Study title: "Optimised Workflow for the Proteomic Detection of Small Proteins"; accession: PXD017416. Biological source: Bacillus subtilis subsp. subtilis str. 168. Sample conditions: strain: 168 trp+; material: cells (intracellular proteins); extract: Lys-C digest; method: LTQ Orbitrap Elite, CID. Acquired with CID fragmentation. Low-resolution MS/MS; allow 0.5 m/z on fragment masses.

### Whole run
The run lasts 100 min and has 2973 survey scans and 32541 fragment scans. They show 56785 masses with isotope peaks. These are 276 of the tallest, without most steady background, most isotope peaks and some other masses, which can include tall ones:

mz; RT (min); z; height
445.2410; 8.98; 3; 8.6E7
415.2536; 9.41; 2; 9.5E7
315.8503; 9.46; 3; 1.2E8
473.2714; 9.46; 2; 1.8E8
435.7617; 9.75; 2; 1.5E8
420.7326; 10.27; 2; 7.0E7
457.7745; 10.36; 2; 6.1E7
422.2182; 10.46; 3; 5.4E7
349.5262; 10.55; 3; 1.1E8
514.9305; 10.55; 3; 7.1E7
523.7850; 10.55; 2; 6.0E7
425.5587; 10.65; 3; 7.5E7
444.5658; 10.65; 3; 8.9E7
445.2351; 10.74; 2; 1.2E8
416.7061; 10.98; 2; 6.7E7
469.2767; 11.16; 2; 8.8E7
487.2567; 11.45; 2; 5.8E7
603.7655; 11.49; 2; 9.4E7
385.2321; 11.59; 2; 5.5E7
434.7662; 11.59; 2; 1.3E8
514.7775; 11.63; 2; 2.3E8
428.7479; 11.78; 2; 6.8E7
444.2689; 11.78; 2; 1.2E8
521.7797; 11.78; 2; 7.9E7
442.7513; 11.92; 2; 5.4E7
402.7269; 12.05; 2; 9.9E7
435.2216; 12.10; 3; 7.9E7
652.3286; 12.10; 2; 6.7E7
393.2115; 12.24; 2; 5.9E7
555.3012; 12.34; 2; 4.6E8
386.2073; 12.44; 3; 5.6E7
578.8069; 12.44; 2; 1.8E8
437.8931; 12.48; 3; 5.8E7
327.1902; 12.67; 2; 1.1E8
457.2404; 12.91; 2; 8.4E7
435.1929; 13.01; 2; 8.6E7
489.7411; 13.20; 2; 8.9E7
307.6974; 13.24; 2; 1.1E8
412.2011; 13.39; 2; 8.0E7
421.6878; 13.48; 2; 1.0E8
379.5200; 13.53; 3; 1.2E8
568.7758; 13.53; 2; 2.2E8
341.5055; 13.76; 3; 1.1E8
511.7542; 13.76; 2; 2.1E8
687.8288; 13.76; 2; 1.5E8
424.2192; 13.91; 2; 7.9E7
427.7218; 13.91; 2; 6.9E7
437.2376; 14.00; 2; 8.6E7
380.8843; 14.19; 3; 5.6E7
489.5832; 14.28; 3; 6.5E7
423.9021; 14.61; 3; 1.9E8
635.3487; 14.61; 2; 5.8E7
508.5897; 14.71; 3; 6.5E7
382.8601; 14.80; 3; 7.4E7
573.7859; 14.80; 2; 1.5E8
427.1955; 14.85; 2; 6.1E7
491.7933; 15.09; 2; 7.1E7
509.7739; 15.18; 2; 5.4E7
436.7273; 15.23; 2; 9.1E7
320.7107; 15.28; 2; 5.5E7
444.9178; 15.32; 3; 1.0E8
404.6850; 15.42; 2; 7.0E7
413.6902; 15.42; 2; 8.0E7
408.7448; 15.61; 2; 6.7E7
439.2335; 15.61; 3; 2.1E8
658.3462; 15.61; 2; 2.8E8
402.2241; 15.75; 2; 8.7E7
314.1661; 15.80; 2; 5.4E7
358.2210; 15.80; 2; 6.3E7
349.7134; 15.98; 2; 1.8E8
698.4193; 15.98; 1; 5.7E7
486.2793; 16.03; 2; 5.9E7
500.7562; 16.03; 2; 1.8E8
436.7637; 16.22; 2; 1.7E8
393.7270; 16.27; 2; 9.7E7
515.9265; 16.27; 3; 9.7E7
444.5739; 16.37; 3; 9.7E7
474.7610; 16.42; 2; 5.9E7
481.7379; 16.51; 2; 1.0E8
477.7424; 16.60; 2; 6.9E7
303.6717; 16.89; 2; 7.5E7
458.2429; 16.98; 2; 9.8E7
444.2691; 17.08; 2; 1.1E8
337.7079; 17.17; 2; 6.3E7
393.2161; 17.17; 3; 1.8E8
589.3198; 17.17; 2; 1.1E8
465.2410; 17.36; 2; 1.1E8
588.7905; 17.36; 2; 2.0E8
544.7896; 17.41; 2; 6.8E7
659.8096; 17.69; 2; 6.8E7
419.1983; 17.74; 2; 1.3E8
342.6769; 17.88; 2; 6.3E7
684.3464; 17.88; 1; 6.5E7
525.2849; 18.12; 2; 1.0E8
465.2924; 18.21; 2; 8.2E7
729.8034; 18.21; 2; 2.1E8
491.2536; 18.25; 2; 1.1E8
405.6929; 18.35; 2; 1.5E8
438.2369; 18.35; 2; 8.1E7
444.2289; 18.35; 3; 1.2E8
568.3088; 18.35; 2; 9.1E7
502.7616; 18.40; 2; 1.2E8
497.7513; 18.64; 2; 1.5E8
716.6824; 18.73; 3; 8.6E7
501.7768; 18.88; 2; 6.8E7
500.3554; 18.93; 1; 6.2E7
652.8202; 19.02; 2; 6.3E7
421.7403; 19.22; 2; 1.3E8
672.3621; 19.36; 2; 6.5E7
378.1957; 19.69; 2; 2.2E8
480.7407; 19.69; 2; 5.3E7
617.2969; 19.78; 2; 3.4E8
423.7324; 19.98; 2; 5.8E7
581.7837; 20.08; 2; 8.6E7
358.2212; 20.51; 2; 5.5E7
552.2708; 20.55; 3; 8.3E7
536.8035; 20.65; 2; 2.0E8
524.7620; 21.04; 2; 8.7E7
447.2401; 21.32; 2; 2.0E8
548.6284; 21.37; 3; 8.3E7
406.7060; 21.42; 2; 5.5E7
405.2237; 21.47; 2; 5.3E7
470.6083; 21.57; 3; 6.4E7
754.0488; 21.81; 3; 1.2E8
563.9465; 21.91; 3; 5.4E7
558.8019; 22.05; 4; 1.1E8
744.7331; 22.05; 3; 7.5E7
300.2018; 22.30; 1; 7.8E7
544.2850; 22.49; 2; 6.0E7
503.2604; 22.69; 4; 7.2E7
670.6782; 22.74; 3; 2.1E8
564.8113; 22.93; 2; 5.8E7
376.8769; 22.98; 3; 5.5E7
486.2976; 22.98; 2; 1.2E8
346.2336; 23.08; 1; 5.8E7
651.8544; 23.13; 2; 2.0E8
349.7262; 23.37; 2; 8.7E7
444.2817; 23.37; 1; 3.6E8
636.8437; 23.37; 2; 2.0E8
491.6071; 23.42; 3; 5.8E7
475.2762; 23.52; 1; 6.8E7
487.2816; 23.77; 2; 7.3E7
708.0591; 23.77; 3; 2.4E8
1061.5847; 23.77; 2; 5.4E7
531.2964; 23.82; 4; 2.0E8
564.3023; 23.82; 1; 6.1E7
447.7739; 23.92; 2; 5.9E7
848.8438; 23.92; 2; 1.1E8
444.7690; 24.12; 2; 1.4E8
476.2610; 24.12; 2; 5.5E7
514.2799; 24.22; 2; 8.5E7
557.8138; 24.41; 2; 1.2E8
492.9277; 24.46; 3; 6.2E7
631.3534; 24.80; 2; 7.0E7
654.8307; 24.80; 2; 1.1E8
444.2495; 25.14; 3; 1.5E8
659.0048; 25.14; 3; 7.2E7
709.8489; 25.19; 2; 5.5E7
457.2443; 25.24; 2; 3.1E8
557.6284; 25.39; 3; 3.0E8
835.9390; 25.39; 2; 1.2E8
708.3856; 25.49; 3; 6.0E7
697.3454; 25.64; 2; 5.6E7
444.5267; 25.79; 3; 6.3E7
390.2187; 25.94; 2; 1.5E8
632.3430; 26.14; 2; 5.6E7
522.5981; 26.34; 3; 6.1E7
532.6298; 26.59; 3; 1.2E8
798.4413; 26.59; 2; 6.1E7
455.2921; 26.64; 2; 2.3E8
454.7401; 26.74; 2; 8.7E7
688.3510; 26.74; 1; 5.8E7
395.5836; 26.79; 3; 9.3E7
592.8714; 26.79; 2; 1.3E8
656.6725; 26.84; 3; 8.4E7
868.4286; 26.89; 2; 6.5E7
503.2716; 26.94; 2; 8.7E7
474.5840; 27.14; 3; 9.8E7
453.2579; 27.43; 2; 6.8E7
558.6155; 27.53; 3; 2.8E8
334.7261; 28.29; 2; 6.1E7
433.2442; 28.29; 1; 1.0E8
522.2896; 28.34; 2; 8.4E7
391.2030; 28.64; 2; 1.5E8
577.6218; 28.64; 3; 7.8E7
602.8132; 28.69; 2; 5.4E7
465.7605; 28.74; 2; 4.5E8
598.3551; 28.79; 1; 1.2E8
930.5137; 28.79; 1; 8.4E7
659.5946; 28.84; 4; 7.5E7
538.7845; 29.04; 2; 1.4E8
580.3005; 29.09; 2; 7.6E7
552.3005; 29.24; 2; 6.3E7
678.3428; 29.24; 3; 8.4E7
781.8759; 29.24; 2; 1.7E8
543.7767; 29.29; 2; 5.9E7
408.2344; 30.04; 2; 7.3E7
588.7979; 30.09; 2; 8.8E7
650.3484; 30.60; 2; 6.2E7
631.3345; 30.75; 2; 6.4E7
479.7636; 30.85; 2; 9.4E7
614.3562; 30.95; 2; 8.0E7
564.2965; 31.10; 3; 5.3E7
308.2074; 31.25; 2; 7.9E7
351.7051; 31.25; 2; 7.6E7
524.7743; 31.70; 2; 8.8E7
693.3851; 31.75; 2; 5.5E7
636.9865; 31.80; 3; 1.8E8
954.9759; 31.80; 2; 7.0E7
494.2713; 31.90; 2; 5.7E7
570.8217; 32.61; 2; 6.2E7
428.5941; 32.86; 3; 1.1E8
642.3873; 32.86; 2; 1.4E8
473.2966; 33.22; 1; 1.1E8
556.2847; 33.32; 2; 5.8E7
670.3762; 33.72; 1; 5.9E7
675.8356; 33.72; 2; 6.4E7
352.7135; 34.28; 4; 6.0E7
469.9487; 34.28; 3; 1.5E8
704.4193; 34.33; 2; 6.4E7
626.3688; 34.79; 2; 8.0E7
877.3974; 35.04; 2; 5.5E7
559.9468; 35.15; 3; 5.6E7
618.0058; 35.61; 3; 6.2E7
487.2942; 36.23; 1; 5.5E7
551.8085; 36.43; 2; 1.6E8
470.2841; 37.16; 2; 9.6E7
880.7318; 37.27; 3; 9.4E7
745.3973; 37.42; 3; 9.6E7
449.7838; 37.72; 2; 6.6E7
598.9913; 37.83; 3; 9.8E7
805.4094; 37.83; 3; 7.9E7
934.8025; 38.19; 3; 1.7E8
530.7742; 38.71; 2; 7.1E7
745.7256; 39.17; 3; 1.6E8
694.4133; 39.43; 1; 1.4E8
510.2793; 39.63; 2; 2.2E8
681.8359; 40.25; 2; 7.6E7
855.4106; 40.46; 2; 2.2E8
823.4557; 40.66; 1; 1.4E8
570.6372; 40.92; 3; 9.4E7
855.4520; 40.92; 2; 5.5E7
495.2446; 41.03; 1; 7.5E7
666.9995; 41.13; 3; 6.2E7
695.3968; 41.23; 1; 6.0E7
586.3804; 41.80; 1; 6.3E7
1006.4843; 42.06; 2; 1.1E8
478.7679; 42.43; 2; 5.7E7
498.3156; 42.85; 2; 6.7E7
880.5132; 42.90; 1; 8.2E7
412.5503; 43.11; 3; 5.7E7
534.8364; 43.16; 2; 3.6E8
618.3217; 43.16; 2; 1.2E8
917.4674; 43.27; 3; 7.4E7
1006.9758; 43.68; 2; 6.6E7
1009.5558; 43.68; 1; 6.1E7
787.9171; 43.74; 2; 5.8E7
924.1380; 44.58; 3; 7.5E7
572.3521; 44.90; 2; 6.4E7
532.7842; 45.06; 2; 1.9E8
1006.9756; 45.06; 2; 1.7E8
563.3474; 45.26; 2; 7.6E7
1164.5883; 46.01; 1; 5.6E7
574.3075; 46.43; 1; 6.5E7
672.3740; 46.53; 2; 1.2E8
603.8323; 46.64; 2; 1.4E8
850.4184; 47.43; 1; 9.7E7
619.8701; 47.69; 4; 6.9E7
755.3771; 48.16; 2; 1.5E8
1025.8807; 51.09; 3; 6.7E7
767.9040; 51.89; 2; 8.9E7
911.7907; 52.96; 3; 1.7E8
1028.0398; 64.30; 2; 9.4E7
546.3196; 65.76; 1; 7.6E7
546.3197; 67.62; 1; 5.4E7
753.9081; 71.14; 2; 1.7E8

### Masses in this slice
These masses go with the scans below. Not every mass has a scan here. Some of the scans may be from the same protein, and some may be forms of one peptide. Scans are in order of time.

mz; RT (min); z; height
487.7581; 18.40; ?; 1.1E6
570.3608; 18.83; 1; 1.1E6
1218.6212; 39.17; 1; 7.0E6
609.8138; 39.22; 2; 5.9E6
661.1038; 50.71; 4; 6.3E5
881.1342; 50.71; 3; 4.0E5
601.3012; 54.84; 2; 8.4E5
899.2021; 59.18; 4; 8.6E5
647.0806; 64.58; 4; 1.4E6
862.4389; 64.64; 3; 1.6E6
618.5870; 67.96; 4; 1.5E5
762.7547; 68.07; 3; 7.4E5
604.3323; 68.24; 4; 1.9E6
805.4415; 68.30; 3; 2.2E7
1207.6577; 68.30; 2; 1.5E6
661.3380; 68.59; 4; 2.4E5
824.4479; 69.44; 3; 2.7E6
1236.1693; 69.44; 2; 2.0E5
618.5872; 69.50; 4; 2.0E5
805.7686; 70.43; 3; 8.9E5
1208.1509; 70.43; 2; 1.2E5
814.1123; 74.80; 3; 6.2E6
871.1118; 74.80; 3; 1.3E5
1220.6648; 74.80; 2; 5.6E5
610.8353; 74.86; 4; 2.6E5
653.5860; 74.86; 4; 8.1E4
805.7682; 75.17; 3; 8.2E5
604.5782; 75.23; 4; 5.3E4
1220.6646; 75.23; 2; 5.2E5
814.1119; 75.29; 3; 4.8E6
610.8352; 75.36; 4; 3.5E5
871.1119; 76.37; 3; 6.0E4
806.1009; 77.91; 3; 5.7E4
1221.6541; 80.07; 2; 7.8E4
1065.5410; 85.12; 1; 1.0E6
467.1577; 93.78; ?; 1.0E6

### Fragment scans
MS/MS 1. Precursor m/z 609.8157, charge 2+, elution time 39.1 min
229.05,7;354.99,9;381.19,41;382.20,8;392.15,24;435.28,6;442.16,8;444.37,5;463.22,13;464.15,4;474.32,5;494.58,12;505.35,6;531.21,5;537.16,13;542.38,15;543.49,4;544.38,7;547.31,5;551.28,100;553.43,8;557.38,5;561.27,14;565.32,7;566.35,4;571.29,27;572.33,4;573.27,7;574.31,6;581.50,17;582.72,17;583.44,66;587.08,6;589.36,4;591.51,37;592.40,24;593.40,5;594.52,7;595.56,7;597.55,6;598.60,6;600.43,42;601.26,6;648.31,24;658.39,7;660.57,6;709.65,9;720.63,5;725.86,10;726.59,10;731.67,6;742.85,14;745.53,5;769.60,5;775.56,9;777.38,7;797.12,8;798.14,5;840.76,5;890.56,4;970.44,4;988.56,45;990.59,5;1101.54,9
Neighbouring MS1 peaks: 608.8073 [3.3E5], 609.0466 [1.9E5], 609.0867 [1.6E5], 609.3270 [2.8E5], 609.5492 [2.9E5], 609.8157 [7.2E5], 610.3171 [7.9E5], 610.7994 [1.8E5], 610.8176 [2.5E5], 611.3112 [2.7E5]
Candidate: QTVLESSDQLV
How sure: 0.99
Lower-ranked matches: n/a
Peaks accounted for:
442.16  b4
474.32  y4
561.27  y5
571.29  b5
572.33  b5 iso1
600.43  prec-H2O^2
648.31  y6
658.39  b6
777.38  y7
890.56  y8
970.44  b9-H2O
988.56  b9
1101.54  b10

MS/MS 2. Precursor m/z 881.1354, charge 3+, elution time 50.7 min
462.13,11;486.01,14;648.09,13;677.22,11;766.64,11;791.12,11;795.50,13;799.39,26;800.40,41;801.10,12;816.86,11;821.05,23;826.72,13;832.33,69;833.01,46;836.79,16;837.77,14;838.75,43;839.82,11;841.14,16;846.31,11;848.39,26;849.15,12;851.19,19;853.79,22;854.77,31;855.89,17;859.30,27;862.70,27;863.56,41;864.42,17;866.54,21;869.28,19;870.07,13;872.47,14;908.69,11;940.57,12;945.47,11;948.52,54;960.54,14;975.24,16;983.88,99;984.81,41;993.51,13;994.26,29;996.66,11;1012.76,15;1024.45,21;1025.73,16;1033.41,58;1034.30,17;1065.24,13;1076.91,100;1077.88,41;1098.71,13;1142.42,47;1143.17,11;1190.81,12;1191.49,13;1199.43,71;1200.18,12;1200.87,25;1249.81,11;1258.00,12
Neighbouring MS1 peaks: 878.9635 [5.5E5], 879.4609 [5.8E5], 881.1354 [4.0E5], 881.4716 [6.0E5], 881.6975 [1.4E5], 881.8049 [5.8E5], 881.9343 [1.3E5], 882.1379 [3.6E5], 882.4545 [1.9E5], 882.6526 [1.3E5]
Candidate: FPNMSVATVYNNLRVFRESGLVK
How sure: 0.99
Lower-ranked matches: n/a
Peaks accounted for:
766.64  y13^2
832.33  y22^3
848.39  b8
948.52  y16^2
983.88  y17^2
1033.41  y18^2
1076.91  y19^2
1142.42  y20^2 or b20^2
1190.81  y10
1199.43  y21^2

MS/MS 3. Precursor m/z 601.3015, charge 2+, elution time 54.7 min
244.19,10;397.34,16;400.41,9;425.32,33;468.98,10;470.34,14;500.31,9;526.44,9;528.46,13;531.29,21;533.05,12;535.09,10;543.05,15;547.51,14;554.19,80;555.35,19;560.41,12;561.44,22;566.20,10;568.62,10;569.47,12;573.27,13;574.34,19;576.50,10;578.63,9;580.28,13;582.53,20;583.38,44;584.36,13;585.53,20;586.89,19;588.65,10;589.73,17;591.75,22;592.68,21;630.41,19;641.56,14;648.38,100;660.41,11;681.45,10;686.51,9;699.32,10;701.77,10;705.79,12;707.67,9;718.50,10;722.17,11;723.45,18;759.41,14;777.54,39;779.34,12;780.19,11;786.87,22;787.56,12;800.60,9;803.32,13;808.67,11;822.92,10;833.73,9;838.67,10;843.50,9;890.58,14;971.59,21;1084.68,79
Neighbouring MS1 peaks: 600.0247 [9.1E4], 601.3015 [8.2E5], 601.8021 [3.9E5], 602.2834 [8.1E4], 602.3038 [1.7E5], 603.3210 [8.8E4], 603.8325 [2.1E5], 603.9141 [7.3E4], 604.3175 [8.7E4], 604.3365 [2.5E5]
Against scan 1, the neutral mass is about 17.03 Da lighter. The peaks in common include scan 1's y5, y6, y7 and y8. Shifted by that mass: that scan's b4 to 425.32, b6 to 641.56, b9 to 971.59, b10 to 1084.68.
Candidate: (-17.03)-QTVLESSDQLV
How sure: 0.99
Lower-ranked matches: n/a
Peaks accounted for:
397.34  a4
425.32  b4
561.44  y5
630.41  y6-H2O
641.56  b6
648.38  y6
777.54  y7
843.50  b8
890.58  y8
971.59  b9
1084.68  b10

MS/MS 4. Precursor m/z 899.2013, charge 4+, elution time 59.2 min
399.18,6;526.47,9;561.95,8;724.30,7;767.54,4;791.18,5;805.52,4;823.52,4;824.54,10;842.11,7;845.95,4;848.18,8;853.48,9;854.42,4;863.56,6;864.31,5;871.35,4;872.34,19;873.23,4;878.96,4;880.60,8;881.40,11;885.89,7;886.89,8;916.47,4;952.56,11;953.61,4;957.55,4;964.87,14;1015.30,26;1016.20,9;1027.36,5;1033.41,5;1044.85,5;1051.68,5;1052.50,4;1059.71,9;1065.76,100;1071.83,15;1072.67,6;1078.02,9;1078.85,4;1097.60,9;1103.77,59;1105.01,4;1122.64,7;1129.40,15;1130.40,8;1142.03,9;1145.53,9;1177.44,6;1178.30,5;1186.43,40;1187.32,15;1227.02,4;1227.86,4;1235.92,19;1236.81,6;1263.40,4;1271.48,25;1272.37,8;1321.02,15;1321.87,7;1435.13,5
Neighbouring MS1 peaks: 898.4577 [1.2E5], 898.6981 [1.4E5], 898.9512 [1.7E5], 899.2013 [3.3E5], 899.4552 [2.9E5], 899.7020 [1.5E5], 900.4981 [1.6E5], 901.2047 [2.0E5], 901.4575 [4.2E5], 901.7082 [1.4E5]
Candidate: no peptide assigned

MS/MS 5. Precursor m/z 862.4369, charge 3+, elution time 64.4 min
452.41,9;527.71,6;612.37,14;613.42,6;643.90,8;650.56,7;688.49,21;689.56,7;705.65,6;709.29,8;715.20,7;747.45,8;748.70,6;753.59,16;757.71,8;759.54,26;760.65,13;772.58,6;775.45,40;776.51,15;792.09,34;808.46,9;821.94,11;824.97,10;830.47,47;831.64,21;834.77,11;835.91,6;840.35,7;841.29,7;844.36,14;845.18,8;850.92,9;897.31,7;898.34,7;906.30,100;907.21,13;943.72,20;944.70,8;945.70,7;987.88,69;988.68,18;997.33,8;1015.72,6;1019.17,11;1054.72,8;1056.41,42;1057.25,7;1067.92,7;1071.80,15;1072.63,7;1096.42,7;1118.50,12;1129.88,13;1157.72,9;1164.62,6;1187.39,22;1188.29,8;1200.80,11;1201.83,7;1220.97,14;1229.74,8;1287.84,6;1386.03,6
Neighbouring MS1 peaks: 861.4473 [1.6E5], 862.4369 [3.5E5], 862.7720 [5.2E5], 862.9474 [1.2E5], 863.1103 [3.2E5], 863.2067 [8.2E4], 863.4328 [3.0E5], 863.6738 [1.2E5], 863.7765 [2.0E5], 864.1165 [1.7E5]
Candidate: IVDFHYPGLDEVEQLAAHVTGFK
How sure: 0.99
Lower-ranked matches: n/a
Peaks accounted for:
452.41  y4
612.37  b5
613.42  b5 iso1
643.90  b11^2
650.56  y12^2
688.49  y6
689.56  y6 iso1
715.20  y13^2
753.59  y20^3
759.54  y7
760.65  y7 iso1
772.58  y14^2
775.45  b6
776.51  b6 iso1
792.09  y21^3
821.94  b14^2
824.97  y22^3
830.47  y8
831.64  y8 iso1
906.30  y17^2
943.72  y9
944.70  y9 iso1
987.88  y18^2
1054.72  y10-NH3
1056.41  y19^2
1067.92  b19^2
1071.80  y10
1072.63  y10 iso1
1118.50  b20^2
1129.88  y20^2
1157.72  b10
1187.39  y21^2
1200.80  y11
1201.83  y11 iso1

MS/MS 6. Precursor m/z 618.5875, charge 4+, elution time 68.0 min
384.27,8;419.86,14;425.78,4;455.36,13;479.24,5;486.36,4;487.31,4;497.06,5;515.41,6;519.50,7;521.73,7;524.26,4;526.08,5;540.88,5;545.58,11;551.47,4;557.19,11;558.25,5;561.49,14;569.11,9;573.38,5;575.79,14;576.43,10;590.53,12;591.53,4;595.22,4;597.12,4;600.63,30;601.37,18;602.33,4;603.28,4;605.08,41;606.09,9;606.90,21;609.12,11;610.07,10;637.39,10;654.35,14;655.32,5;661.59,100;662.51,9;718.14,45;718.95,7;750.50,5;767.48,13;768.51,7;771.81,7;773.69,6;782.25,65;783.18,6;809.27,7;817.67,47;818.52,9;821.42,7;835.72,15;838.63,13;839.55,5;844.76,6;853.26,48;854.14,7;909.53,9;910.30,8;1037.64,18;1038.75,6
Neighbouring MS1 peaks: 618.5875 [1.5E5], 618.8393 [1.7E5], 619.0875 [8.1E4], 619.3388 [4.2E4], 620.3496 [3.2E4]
Candidate: AGAVNAGLLAAQILSAFDE(+57.02)DLARK
How sure: 0.35
Lower-ranked matches: AGAVNAGLLAAQILSAFD(+57.02)EDLARK, 0.25; AGAVNAGLLAAQILSAFDED(+57.02)LARK, 0.10; other, 0.30
The peaks do not settle the modification site.
Peaks accounted for under the best match:
519.50  b12^2
524.26  b7-NH3
545.58  y14^3
561.49  y9^2
569.11  y15^3
575.79  b13^2
605.08  y10^2
606.90  y16^3
637.39  b8-NH3
654.35  b8
655.32  b8 iso1
661.59  y11^2
718.14  y12^2
750.50  b9-NH3
767.48  b9
768.51  b9 iso1
782.25  y13^2
817.67  y14^2
838.63  b10
839.55  b10 iso1
853.26  y15^2
909.53  b11 or y16^2
1037.64  b12
1038.75  b12 iso1

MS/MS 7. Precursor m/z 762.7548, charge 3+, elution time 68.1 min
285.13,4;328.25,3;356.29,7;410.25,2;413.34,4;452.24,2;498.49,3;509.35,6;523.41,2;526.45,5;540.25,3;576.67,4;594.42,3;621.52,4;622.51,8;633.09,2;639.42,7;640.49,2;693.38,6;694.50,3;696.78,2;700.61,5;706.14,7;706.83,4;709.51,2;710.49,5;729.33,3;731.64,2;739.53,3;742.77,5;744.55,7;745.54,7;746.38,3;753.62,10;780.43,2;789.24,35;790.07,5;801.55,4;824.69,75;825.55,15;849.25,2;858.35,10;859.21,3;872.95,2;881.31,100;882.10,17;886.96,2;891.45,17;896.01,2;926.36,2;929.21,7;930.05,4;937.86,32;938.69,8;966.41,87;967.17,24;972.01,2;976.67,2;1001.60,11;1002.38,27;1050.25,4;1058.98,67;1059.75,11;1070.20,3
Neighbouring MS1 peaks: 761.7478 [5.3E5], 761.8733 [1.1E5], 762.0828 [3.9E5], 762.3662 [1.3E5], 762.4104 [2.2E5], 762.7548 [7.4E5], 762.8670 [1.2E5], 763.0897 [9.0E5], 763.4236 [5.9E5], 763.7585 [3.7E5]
Candidate: AVNAGLLAAQILSAFDEDLARK
How sure: 0.99
Lower-ranked matches: n/a
Peaks accounted for:
285.13  b3
413.34  b5
622.51  b7-NH3
639.42  b7
640.49  b7 iso1
693.38  b8-NH3
694.50  b8-NH3 iso1
710.49  b8
753.62  y13^2
789.24  y14^2
824.69  y15^2
881.31  y16^2
891.45  b10-H2O or b18-H2O^2
937.86  y17^2
966.41  y18^2
1001.60  y19^2
1058.98  y20^2

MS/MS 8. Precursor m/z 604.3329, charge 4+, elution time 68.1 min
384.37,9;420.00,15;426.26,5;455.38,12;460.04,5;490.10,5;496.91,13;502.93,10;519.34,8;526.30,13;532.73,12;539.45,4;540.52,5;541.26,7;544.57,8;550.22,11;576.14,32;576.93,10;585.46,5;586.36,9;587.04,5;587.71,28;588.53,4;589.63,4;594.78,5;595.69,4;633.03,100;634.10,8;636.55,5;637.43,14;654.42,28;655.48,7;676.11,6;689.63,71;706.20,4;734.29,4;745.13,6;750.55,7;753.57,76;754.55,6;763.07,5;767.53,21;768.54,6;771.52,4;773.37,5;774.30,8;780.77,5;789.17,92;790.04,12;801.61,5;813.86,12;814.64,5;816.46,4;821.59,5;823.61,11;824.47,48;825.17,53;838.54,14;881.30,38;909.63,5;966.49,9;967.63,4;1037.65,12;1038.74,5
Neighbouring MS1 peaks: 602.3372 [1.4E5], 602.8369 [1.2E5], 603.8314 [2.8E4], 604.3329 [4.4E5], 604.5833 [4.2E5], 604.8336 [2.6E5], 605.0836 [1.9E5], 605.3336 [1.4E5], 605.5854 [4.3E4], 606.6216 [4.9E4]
Against scan 7, the neutral mass is about 128.06 Da heavier. Recurring here: that scan's y13^2, y14^2, y15^2, y16^2 and y18^2. Moved by the same mass: scan 7's b5 to 541.26 (b7 here), b7 to 767.53 (b9 here), b8 to 838.54 (b10 here).
Candidate: AGAVNAGLLAAQILSAFDEDLARK
How sure: 0.99
Lower-ranked matches: n/a
Peaks accounted for:
420.00  b10^2
502.93  y13^3
519.34  b12^2
532.73  y9^2
541.26  b7
550.22  y15^3
576.14  b13^2
637.43  b8-NH3
654.42  b8
655.48  b8 iso1
676.11  b15^2
689.63  y12^2
750.55  b9-NH3
753.57  y13^2
767.53  b9
768.54  b9 iso1
789.17  y14^2
821.59  b10-NH3
824.47  y15^2
838.54  b10
881.30  y16^2
909.63  b11
966.49  y18^2
1037.65  b12
1038.74  b12 iso1

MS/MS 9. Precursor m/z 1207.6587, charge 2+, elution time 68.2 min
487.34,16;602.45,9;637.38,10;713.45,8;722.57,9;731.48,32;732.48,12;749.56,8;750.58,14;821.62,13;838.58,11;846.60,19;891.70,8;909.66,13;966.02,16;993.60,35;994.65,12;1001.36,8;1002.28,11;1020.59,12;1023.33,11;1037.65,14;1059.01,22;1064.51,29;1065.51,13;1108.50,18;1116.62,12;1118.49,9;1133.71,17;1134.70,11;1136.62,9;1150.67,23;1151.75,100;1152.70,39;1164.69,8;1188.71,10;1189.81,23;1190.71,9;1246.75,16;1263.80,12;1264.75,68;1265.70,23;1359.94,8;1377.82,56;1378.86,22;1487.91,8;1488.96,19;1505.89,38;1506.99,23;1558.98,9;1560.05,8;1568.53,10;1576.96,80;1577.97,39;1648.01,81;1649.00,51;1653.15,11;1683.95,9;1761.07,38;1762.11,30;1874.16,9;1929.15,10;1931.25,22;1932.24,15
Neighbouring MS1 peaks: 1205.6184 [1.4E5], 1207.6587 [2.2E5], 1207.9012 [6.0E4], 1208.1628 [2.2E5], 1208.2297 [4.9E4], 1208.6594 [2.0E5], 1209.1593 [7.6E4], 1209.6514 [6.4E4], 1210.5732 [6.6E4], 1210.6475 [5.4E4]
Same neutral mass as scan 8, at another charge and at about the same time. Shared peaks include scan 8's b10, b11 and b12.
Candidate: AGAVNAGLLAAQILSAFDEDLARK
How sure: 0.99
Lower-ranked matches: n/a
Peaks accounted for:
487.34  y4
602.45  y5
637.38  b8-NH3
713.45  y6-H2O
731.48  y6
732.48  y6 iso1
749.56  b9-H2O
750.58  b9-NH3
821.62  b10-NH3
838.58  b10
846.60  y7
891.70  b11-H2O
909.66  b11
993.60  y8
994.65  y8 iso1
1020.59  b12-NH3
1037.65  b12
1064.51  y9
1065.51  y9 iso1
1133.71  b13-NH3 or y10-H2O
1150.67  b13
1151.75  y10
1152.70  y10 iso1
1246.75  y11-H2O or b14-NH3
1263.80  b14
1264.75  y11
1265.70  y11 iso1
1377.82  y12
1378.86  y12 iso1
1487.91  y13-H2O
1505.89  y13
1506.99  y13 iso1
1576.96  y14
1577.97  y14 iso1
1648.01  y15
1649.00  y15 iso1
1683.95  b18
1761.07  y16
1762.11  y16 iso1
1874.16  y17
1931.25  y18
1932.24  y18 iso1

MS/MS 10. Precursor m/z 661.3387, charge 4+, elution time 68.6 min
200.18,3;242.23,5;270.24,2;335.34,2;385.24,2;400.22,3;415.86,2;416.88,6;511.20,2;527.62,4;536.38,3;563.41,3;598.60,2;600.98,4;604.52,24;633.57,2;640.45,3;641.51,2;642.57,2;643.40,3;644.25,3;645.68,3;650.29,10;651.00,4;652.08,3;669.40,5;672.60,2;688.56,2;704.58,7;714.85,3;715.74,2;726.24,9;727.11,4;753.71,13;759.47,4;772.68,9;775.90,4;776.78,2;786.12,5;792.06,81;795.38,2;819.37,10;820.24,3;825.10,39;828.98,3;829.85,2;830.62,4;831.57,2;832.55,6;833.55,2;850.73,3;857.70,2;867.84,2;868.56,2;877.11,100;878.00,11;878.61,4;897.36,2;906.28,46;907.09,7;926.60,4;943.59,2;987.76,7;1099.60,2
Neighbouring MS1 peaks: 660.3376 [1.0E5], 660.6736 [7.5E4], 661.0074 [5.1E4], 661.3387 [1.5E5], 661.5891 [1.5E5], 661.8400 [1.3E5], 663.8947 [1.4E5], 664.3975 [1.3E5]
Against scan 5, the neutral mass is about 57.04 Da heavier. Shared peaks include scan 5's y8, y12^2, y14^2, y17^2, y18^2, y20^3, y21^3 and y22^3. Shifted by that mass, divided by the ion's charge: that scan's b5 to 669.40, b6 to 832.55, b14^2 to 850.73.
Candidate: (+57.02)-IVDFHYPGLDEVEQLAAHVTGFK
How sure: 0.80
Lower-ranked matches: other, 0.20
Peaks accounted for:
242.23  a2
270.24  b2
385.24  b3
600.98  y11^2
604.52  y17^3
650.29  y12^2
669.40  b5
688.56  y6
753.71  y20^3
759.47  y7
772.68  y14^2
792.06  y21^3
825.10  y22^3
828.98  y15^2
830.62  y8
831.57  y8 iso1
832.55  b6
833.55  b6 iso1
850.73  b14^2
857.70  y16^2
906.28  y17^2
926.60  y9-NH3
987.76  y18^2
1099.60  b9

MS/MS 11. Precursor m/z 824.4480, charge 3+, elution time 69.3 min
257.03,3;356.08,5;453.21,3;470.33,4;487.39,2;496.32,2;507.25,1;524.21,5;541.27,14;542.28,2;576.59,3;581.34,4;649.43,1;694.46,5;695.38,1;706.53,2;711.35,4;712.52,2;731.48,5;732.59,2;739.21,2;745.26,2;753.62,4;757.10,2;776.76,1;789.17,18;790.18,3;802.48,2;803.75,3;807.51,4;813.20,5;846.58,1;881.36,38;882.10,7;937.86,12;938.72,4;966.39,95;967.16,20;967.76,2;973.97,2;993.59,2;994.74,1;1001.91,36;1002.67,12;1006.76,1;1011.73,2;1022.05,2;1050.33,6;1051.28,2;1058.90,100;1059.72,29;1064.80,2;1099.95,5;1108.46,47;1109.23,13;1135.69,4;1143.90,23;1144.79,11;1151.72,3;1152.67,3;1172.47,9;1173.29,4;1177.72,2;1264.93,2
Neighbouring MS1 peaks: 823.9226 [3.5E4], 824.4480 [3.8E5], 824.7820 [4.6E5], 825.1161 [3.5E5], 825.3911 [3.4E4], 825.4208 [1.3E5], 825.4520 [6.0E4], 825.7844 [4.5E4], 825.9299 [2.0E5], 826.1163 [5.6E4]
Compared with scan 8, the neutral mass is about 57.02 Da heavier. Recurring here: scan 8's y13^2, y14^2 and y16^2. Shifted by that mass: that scan's b8 to 711.35.
Candidate: (+57.02)-AGAVNAGLLAAQILSAFDEDLARK
How sure: 0.75
Lower-ranked matches: other, 0.25
Peaks accounted for:
257.03  b3
453.21  b5-NH3
524.21  b6-NH3
541.27  b6
542.28  b6 iso1
581.34  b7-NH3
711.35  b8
712.52  b8 iso1
731.48  y6
732.59  y6 iso1
753.62  y13^2
789.17  y14^2
807.51  b9-NH3
881.36  y16^2
937.86  y17^2
966.39  b11 or y18^2
1001.91  y19^2
1058.90  y20^2
1108.46  y21^2
1143.90  y22^2
1151.72  y10
1172.47  y23^2

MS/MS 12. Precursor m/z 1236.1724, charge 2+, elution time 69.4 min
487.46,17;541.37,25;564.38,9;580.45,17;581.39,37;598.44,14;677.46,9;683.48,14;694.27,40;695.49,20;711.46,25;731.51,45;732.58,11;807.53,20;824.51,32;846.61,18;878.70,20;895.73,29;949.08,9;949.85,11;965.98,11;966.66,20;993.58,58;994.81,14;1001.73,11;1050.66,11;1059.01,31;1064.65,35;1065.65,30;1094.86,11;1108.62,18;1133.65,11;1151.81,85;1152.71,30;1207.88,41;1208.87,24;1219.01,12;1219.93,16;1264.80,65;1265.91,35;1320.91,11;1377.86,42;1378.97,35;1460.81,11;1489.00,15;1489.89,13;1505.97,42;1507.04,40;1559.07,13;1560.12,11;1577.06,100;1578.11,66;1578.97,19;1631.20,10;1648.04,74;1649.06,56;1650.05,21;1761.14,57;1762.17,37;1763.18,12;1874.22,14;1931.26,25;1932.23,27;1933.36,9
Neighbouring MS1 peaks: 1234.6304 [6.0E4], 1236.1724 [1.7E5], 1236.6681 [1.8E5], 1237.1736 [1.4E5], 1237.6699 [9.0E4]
Candidate: (+57.02)-AGAVNAGLLAAQILSAFDEDLARK
How sure: 0.35
Lower-ranked matches: other, 0.65
Peaks accounted for:
487.46  y4
541.37  b6
580.45  b7-H2O
581.39  b7-NH3
598.44  b7
683.48  a8
711.46  b8
731.51  y6
732.58  y6 iso1
807.53  b9-NH3
824.51  b9 or y15^2
846.61  y7
878.70  b10-NH3
895.73  b10
966.66  b11
993.58  y8
1001.73  y19^2
1059.01  y20^2
1064.65  y9
1094.86  b12
1133.65  y10-H2O
1151.81  y10
1152.71  y10 iso1
1207.88  b13
1208.87  b13 iso1
1264.80  y11
1265.91  y11 iso1
1320.91  b14
1377.86  y12
1378.97  y12 iso1
1489.00  y13-NH3
1489.89  y13-NH3 iso1
1505.97  y13
1507.04  y13 iso1
1559.07  y14-H2O
1560.12  y14-H2O iso1
1577.06  y14
1578.11  y14 iso1
1648.04  y15
1649.06  y15 iso1
1761.14  y16
1762.17  y16 iso1
1874.22  y17
1931.26  y18
1932.23  y18 iso1

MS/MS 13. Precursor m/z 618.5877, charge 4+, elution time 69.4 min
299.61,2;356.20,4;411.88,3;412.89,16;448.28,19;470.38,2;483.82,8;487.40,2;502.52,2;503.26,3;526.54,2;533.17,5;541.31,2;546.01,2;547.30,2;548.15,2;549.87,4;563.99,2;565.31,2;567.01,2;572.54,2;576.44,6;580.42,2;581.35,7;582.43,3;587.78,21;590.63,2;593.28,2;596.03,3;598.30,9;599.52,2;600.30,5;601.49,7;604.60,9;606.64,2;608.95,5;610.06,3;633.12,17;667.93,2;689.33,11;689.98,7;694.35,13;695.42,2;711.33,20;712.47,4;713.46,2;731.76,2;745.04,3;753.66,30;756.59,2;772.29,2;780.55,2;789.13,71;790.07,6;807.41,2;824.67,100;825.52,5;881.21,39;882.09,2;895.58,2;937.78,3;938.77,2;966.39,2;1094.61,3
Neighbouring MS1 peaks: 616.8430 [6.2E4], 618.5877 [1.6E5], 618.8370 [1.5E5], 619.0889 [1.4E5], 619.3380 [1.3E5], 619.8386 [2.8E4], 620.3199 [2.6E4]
Compared with scan 8, this peptide measures about 57.02 Da heavier. Recurring here: scan 8's y12^2, y13^2, y14^2, y15^2 and y16^2. Shifted by that mass, divided by the ion's charge: that scan's b7 to 598.30, b8 to 711.33, b10^2 to 448.28, b12 to 1094.61, b13^2 to 604.60.
Candidate: (+57.02)-AGAVNAGLLAAQILSAFDEDLARK
How sure: 0.70
Lower-ranked matches: other, 0.30
Peaks accounted for:
412.89  b9^2
448.28  b10^2
483.82  b11^2
541.31  b6
576.44  y10^2
581.35  b7-NH3
582.43  b7-NH3 iso1
587.78  y16^3
598.30  b7
604.60  b13^2
633.12  y11^2
689.33  y12^2
694.35  b8-NH3
711.33  b8
712.47  b8 iso1
753.66  y13^2
789.13  y14^2
824.67  y15^2
881.21  y16^2
937.78  y17^2
1094.61  b12

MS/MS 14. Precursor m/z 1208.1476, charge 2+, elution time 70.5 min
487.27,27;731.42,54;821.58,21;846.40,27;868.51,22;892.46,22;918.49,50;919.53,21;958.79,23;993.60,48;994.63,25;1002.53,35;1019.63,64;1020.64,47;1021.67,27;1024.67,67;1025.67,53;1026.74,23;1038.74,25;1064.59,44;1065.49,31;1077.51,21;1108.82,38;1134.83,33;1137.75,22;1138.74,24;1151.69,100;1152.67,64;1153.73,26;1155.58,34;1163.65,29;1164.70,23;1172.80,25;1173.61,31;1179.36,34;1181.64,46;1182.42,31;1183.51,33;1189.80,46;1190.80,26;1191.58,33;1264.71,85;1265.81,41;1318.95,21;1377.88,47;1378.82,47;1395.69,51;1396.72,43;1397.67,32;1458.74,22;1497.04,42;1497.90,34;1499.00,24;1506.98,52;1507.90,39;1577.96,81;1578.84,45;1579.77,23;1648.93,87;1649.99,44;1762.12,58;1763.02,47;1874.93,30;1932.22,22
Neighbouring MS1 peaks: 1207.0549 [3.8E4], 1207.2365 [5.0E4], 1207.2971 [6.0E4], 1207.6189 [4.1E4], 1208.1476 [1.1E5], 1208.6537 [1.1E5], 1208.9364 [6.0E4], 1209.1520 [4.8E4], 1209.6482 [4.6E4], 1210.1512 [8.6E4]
Compared with scan 9, the neutral mass is about 0.98 Da heavier. Shared peaks include scan 9's y4, y6, y7, y8, y9, y11 and y12.
Candidate: AGAVNAGLLAAQ(+0.98)ILSAFDEDLARK
How sure: 0.90
Lower-ranked matches: n/a
Peaks accounted for:
487.27  y4
731.42  y6
821.58  b10-NH3
846.40  y7
892.46  b11-NH3
993.60  y8
994.63  y8 iso1
1038.74  b12
1064.59  y9
1065.49  y9 iso1
1108.82  y21^2
1151.69  y10 or b13
1172.80  y23^2
1264.71  y11
1265.81  y11 iso1
1377.88  y12
1378.82  y12 iso1
1506.98  y13
1507.90  y13 iso1
1577.96  y14
1578.84  y14 iso1
1648.93  y15
1649.99  y15 iso1
1762.12  y16
1763.02  y16 iso1
1874.93  y17
1932.22  y18

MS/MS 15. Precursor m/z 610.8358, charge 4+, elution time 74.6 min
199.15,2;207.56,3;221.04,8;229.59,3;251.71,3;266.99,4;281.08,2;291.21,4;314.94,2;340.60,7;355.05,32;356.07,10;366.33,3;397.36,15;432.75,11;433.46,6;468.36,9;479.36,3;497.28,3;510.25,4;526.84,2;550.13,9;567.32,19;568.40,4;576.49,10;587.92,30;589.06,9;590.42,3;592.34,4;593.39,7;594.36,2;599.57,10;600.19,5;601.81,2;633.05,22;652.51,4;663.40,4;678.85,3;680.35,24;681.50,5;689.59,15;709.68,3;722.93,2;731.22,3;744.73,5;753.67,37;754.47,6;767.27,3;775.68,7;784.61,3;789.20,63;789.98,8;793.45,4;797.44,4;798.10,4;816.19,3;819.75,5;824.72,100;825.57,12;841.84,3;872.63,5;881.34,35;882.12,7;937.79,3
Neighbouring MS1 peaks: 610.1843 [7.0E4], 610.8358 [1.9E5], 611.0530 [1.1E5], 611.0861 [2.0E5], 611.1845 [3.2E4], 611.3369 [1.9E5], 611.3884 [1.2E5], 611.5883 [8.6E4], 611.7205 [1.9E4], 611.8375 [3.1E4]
Relative to scan 8, the neutral mass is about 26.01 Da heavier. The peaks in common include that scan's y12^2, y13^2, y14^2, y15^2 and y16^2. Moved by the same mass, divided by the ion's charge: scan 8's b7 to 567.32, b8 to 680.35, b9 to 793.45, b10^2 to 432.75.
Candidate: (+26.02)-AGAVNAGLLAAQILSAFDEDLARK
How sure: 0.60
Lower-ranked matches: other, 0.40
Peaks accounted for:
397.36  b9^2
432.75  b10^2
468.36  b11^2
510.25  b6
550.13  y15^3 or b7-NH3
567.32  b7
568.40  b7 iso1
576.49  y10^2
587.92  y16^3
633.05  y11^2
680.35  b8
681.50  b8 iso1
689.59  y12^2
753.67  y13^2
789.20  y14^2
793.45  b9
824.72  y15^2
881.34  y16^2

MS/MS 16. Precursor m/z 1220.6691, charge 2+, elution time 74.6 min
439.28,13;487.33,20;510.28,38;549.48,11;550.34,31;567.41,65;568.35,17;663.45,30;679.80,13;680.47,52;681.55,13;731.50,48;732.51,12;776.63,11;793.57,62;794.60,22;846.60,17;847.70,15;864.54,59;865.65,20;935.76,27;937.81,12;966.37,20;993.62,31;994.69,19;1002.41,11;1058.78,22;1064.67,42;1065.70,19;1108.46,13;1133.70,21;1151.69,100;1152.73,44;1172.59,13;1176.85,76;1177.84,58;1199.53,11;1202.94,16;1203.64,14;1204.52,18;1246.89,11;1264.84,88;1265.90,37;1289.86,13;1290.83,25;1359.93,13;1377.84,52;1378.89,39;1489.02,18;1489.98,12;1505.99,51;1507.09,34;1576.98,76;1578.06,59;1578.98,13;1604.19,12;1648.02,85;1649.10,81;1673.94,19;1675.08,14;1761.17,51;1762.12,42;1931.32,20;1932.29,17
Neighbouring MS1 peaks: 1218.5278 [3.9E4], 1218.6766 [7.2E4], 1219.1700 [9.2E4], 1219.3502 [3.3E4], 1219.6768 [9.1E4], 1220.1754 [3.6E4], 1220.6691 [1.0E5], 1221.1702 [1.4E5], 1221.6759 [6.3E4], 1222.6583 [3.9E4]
Compared with scan 9, the neutral mass is about 26.02 Da heavier. Recurring here: that scan's y10, y11, y12, y13, y14, y15, y16 and y18. Shifted by that mass: scan 9's b10 to 864.54, b11 to 935.76, b13 to 1176.85, b14 to 1289.86.
Candidate: (+26.02)-AGAVNAGLLAAQILSAFDEDLARK
How sure: 0.85
Lower-ranked matches: other, 0.15
Peaks accounted for:
439.28  b5
487.33  y4
510.28  b6
549.48  b7-H2O
550.34  b7-NH3
567.41  b7
568.35  b7 iso1
663.45  b8-NH3
680.47  b8
681.55  b8 iso1
731.50  y6
732.51  y6 iso1
776.63  b9-NH3
793.57  b9
794.60  b9 iso1
846.60  b10-H2O or y7
864.54  b10
865.65  b10 iso1
935.76  b11
937.81  y17^2
966.37  y18^2
993.62  y8
994.69  y8 iso1
1058.78  y20^2
1064.67  y9
1065.70  y9 iso1
1108.46  y21^2
1133.70  y10-H2O
1151.69  y10
1152.73  y10 iso1
1172.59  y23^2
1176.85  b13
1177.84  b13 iso1
1264.84  y11
1265.90  y11 iso1
1289.86  b14
1359.93  b15-NH3 or y12-H2O
1377.84  y12
1378.89  y12 iso1
1505.99  y13
1507.09  y13 iso1
1576.98  y14
1578.06  y14 iso1
1648.02  y15
1649.10  y15 iso1
1761.17  y16
1762.12  y16 iso1
1931.32  y18
1932.29  y18 iso1

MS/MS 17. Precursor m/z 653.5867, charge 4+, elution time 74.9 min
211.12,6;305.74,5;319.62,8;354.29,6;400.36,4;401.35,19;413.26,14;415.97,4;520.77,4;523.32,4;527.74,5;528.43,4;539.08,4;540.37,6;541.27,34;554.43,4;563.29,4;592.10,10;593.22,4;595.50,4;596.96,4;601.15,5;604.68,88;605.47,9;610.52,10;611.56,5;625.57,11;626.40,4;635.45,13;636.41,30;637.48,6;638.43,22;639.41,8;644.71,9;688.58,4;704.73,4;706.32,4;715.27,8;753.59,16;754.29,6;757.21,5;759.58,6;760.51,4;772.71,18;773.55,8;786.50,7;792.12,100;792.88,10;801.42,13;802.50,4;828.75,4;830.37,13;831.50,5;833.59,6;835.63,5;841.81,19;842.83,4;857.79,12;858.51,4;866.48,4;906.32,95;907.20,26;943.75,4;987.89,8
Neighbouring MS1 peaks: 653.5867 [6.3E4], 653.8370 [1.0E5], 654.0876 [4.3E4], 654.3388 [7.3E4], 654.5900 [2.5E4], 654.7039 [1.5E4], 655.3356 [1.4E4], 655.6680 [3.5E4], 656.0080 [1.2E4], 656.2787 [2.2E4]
Compared with scan 5, the neutral mass is about 26.03 Da heavier. The peaks in common include that scan's y6, y7, y8, y9, y14^2, y17^2, y20^3 and y21^3. Shifted by that mass: that scan's b5 to 638.43, b6 to 801.42.
Candidate: (+26.02)-IVDFHYPGLDEVEQLAAHVTGFK
How sure: 0.85
Lower-ranked matches: other, 0.15
Peaks accounted for:
211.12  a2
319.62  b5^2
354.29  b3
401.35  b6^2 or y11^3
604.68  y17^3
638.43  b5
639.41  b5 iso1
688.58  y6
753.59  y20^3
759.58  y7
760.51  y7 iso1
772.71  y14^2
792.12  y21^3
801.42  b6
802.50  b6 iso1
830.37  y8
831.50  y8 iso1
857.79  y16^2
906.32  y17^2
943.75  y9

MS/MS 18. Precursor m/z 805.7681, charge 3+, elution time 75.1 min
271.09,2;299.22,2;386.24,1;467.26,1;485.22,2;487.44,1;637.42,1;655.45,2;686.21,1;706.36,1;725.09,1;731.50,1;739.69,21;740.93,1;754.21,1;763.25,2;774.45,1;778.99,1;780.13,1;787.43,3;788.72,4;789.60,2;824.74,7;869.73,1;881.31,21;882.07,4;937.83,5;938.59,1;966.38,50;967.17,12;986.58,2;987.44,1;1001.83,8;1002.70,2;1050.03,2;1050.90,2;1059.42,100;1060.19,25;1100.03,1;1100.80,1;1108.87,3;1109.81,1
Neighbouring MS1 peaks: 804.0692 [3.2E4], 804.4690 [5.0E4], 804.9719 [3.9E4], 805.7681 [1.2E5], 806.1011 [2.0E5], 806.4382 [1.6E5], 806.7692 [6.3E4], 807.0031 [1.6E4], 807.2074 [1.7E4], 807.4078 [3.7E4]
Candidate: AGAVN(+0.98)AGLLAAQILSAFDEDLARK
How sure: 0.50
Lower-ranked matches: AGAVNAGLLAAQ(+0.98)ILSAFDEDLARK, 0.35; other, 0.15
The peaks do not settle the modification site.
Peaks accounted for under the best match:
739.69  y21^3
763.25  y22^3
824.74  y15^2
881.31  y16^2
937.83  y17^2
966.38  y18^2
1001.83  y19^2
1050.03  y20-H2O^2
1059.42  y20^2
1108.87  y21^2

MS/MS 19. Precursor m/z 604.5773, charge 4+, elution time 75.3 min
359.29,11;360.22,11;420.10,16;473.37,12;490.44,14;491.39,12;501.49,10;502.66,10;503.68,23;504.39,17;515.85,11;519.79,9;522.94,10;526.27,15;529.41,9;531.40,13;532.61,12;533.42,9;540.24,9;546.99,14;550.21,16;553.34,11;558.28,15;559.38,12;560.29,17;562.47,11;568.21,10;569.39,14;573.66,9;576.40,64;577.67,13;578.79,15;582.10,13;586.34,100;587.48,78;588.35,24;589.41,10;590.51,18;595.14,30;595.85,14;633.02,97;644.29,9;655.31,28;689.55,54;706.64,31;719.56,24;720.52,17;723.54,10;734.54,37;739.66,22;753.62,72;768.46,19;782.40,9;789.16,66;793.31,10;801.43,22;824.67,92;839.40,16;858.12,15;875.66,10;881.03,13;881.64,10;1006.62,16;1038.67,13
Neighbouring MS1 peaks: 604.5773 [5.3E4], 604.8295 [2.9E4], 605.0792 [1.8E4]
Relative to scan 8, this peptide measures about 0.98 Da heavier. Shared peaks include that scan's b12^2, b13^2, y12^2, y13^2, y14^2, y15^2 and y16^2.
Candidate: AGAVN(+0.98)AGLLAAQILSAFDEDLARK
How sure: 0.85
Lower-ranked matches: other, 0.15
Peaks accounted for:
519.79  b12^2
576.40  b13^2
633.02  b14^2
655.31  b8
689.55  y12^2
706.64  y20^3
753.62  y13^2
768.46  b9
789.16  y14^2
824.67  y15^2
839.40  b10
881.03  y16^2
1038.67  b12

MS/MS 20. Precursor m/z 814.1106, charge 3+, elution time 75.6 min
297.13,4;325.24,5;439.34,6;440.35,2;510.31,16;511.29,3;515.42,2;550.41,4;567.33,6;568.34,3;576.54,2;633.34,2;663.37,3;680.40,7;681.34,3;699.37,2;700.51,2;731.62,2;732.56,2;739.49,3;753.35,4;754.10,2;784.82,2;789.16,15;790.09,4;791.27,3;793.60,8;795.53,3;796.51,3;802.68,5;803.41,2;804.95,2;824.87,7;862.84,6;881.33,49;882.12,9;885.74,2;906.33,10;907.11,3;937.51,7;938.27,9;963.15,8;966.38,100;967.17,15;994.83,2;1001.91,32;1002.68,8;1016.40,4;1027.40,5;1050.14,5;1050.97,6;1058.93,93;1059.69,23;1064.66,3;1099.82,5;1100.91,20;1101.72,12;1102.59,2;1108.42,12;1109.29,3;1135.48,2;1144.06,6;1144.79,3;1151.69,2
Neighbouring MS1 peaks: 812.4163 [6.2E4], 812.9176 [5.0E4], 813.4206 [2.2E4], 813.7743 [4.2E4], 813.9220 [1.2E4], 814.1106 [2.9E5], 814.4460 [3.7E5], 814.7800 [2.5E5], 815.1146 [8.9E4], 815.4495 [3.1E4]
The same neutral mass as scan 16, at another charge. Recurring here: scan 16's b7, b9, y9, y10, y17^2, y18^2, y20^2 and y21^2.
Candidate: (+26.02)-AGAVNAGLLAAQILSAFDEDLARK
How sure: 0.85
Lower-ranked matches: other, 0.15
Peaks accounted for:
325.24  b4
439.34  b5
440.35  b5 iso1
510.31  b6
511.29  b6 iso1
567.33  b7
568.34  b7 iso1
663.37  b8-NH3
753.35  y13^2
789.16  y14^2 or b17-H2O^2
793.60  b9
881.33  y16^2
937.51  y17^2
966.38  y18^2
1001.91  y19^2
1058.93  y20^2
1064.66  y9
1108.42  y21^2
1151.69  y10

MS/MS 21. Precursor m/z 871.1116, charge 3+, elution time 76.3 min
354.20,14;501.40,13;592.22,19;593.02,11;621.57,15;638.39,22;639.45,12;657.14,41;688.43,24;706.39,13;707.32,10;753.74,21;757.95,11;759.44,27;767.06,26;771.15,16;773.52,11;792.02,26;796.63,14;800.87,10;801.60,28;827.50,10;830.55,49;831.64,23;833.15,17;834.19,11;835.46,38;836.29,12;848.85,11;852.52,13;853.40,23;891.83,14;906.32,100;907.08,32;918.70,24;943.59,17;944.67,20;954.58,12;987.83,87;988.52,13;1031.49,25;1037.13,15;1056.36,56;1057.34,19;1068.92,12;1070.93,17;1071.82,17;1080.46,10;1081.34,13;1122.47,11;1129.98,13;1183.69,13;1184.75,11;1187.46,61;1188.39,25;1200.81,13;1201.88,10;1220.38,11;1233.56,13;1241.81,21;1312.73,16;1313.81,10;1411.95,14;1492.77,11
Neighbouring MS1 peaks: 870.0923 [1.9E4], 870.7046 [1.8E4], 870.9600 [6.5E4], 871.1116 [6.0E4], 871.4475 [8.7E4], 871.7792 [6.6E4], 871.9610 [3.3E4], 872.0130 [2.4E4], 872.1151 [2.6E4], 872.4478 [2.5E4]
Same neutral mass as scan 17, in a different charge state. Shared peaks include that scan's b3, b5, y6, y7, y8, y9 and y17^2.
Candidate: (+26.02)-IVDFHYPGLDEVEQLAAHVTGFK
How sure: 0.85
Lower-ranked matches: other, 0.15
Peaks accounted for:
354.20  b3
501.40  b4
638.39  b5
657.14  b11^2
688.43  y6
759.44  y7
771.15  b13^2
830.55  y8
831.64  y8 iso1
891.83  b15^2
906.32  y17^2
943.59  y9
987.83  y18^2
1056.36  y19^2
1080.46  b19^2
1183.69  b10 or y11-NH3
1187.46  y21^2
1200.81  y11
1201.88  y11 iso1
1312.73  b11
1313.81  b11 iso1

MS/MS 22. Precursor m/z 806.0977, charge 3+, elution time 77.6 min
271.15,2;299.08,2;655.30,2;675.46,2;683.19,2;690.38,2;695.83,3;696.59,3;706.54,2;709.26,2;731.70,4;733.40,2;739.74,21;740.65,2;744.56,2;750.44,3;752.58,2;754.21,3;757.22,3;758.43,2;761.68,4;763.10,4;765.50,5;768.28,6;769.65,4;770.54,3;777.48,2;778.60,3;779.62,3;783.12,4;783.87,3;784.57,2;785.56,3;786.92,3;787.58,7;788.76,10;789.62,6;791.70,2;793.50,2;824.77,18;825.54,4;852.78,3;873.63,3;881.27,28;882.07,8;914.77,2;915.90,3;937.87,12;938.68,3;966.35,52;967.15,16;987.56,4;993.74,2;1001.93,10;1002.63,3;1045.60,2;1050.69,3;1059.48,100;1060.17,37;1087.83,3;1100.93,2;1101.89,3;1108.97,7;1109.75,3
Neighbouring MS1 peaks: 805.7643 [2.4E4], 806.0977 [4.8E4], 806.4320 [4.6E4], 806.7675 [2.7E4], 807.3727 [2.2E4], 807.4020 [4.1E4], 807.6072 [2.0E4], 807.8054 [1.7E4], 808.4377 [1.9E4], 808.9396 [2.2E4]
Compared with scan 19, the neutral mass is about 0.99 Da heavier. Recurring here: that scan's b8, b9, y15^2 and y16^2.
Candidate: AGAVN(+0.98)AGLLAAQ(+0.98)ILSAFDEDLARK
How sure: 0.85
Lower-ranked matches: other, 0.15
Peaks accounted for:
299.08  b4
655.30  b8
739.74  y21^3
750.44  b9-H2O
768.28  b9
824.77  y15^2
881.27  y16^2
937.87  y17^2
966.35  y18^2
1001.93  y19^2
1059.48  y20^2

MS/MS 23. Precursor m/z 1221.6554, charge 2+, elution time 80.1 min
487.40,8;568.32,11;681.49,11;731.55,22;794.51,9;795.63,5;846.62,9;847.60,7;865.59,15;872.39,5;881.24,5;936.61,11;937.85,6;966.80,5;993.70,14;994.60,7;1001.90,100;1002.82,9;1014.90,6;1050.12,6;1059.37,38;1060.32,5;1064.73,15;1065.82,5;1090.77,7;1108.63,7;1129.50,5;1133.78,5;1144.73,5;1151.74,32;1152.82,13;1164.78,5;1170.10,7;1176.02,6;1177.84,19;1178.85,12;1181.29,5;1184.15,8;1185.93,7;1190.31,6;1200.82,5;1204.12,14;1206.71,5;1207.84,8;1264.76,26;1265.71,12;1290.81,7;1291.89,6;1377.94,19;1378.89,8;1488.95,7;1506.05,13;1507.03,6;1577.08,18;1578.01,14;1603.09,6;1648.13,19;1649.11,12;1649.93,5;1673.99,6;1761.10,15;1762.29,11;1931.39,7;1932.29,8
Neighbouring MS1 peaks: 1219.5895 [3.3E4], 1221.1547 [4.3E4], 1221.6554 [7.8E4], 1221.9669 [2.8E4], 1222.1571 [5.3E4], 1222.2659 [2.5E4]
Against scan 9, this peptide measures about 27.99 Da heavier. Recurring here: scan 9's y10, y11, y12, y13, y14, y15, y16 and y18. Moved by the same mass: that scan's b13 to 1178.85, b14 to 1291.89.
Candidate: (+27.99)-AGAVNAGLLAAQILSAFDEDLARK
How sure: 0.65
Lower-ranked matches: other, 0.35
Peaks accounted for:
487.40  y4
731.55  y6
795.63  b9
846.62  y7
881.24  y16^2
993.70  y8
994.60  y8 iso1
1001.90  y19^2
1064.73  y9
1133.78  y10-H2O
1151.74  y10
1152.82  y10 iso1
1178.85  b13
1264.76  y11
1265.71  y11 iso1
1291.89  b14
1377.94  y12
1488.95  y13-NH3
1506.05  y13
1507.03  y13 iso1
1577.08  y14
1578.01  y14 iso1
1648.13  y15
1649.11  y15 iso1
1761.10  y16
1762.29  y16 iso1
1931.39  y18
1932.29  y18 iso1

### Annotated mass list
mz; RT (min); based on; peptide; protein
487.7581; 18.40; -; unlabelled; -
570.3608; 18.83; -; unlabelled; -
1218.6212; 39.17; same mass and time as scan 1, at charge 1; QTVLESSDQLV; purE
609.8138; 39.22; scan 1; QTVLESSDQLV; purE
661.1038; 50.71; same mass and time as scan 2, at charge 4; FPNMSVATVYNNLRVFRESGLVK; perR
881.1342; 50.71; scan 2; FPNMSVATVYNNLRVFRESGLVK; perR
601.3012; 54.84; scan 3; (-17.03)-QTVLESSDQLV; purE
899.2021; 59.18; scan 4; unlabelled; -
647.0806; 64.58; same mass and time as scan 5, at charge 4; IVDFHYPGLDEVEQLAAHVTGFK; perR
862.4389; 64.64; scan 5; IVDFHYPGLDEVEQLAAHVTGFK; perR
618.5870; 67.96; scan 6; AGAVNAGLLAAQILSAFDE(+57.02)DLARK (only a guess); purE, if the peptide is right
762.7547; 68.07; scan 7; AVNAGLLAAQILSAFDEDLARK; purE
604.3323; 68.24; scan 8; AGAVNAGLLAAQILSAFDEDLARK; purE
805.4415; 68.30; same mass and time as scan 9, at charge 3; AGAVNAGLLAAQILSAFDEDLARK; purE
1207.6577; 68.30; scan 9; AGAVNAGLLAAQILSAFDEDLARK; purE
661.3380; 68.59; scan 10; (+57.02)-IVDFHYPGLDEVEQLAAHVTGFK (uncertain); perR, if the peptide is right
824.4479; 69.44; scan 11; (+57.02)-AGAVNAGLLAAQILSAFDEDLARK (uncertain); purE, if the peptide is right
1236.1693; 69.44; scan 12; (+57.02)-AGAVNAGLLAAQILSAFDEDLARK (only a guess); purE, if the peptide is right
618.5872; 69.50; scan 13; (+57.02)-AGAVNAGLLAAQILSAFDEDLARK (uncertain); purE, if the peptide is right
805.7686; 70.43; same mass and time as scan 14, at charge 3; AGAVNAGLLAAQ(+0.98)ILSAFDEDLARK; purE
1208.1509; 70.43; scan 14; AGAVNAGLLAAQ(+0.98)ILSAFDEDLARK; purE
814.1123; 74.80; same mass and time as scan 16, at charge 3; (+26.02)-AGAVNAGLLAAQILSAFDEDLARK; purE
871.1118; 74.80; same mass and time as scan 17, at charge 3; (+26.02)-IVDFHYPGLDEVEQLAAHVTGFK; perR
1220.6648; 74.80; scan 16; (+26.02)-AGAVNAGLLAAQILSAFDEDLARK; purE
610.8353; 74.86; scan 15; (+26.02)-AGAVNAGLLAAQILSAFDEDLARK (uncertain); purE, if the peptide is right
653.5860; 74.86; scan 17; (+26.02)-IVDFHYPGLDEVEQLAAHVTGFK; perR
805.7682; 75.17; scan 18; AGAVN(+0.98)AGLLAAQILSAFDEDLARK (only a guess); purE, if the peptide is right
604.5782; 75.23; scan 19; AGAVN(+0.98)AGLLAAQILSAFDEDLARK; purE
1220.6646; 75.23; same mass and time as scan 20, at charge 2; (+26.02)-AGAVNAGLLAAQILSAFDEDLARK; purE
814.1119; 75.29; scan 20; (+26.02)-AGAVNAGLLAAQILSAFDEDLARK; purE
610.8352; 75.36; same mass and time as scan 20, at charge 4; (+26.02)-AGAVNAGLLAAQILSAFDEDLARK; purE
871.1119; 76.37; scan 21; (+26.02)-IVDFHYPGLDEVEQLAAHVTGFK; perR
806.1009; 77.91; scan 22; AGAVN(+0.98)AGLLAAQ(+0.98)ILSAFDEDLARK; purE
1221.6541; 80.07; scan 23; (+27.99)-AGAVNAGLLAAQILSAFDEDLARK (uncertain); purE, if the peptide is right
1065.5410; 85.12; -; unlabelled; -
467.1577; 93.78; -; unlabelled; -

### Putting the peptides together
- Scans 1, 3, 7, 8, 9, 14, 16, 19, 20 and 22: 3 peptides of N5-carboxyaminoimidazole ribonucleotide mutase (purE, P12044). These scans cover residues 119-142 and 152-162 of its 162 residues. Scans 6, 11, 12, 13, 15, 18 and 23 may belong here too.
- Scans 2, 5, 17 and 21: 2 peptides of Peroxide operon regulator (perR, P71086). These scans cover residues 51-73 and 102-124 of its 145 residues. Scan 10 may belong here too.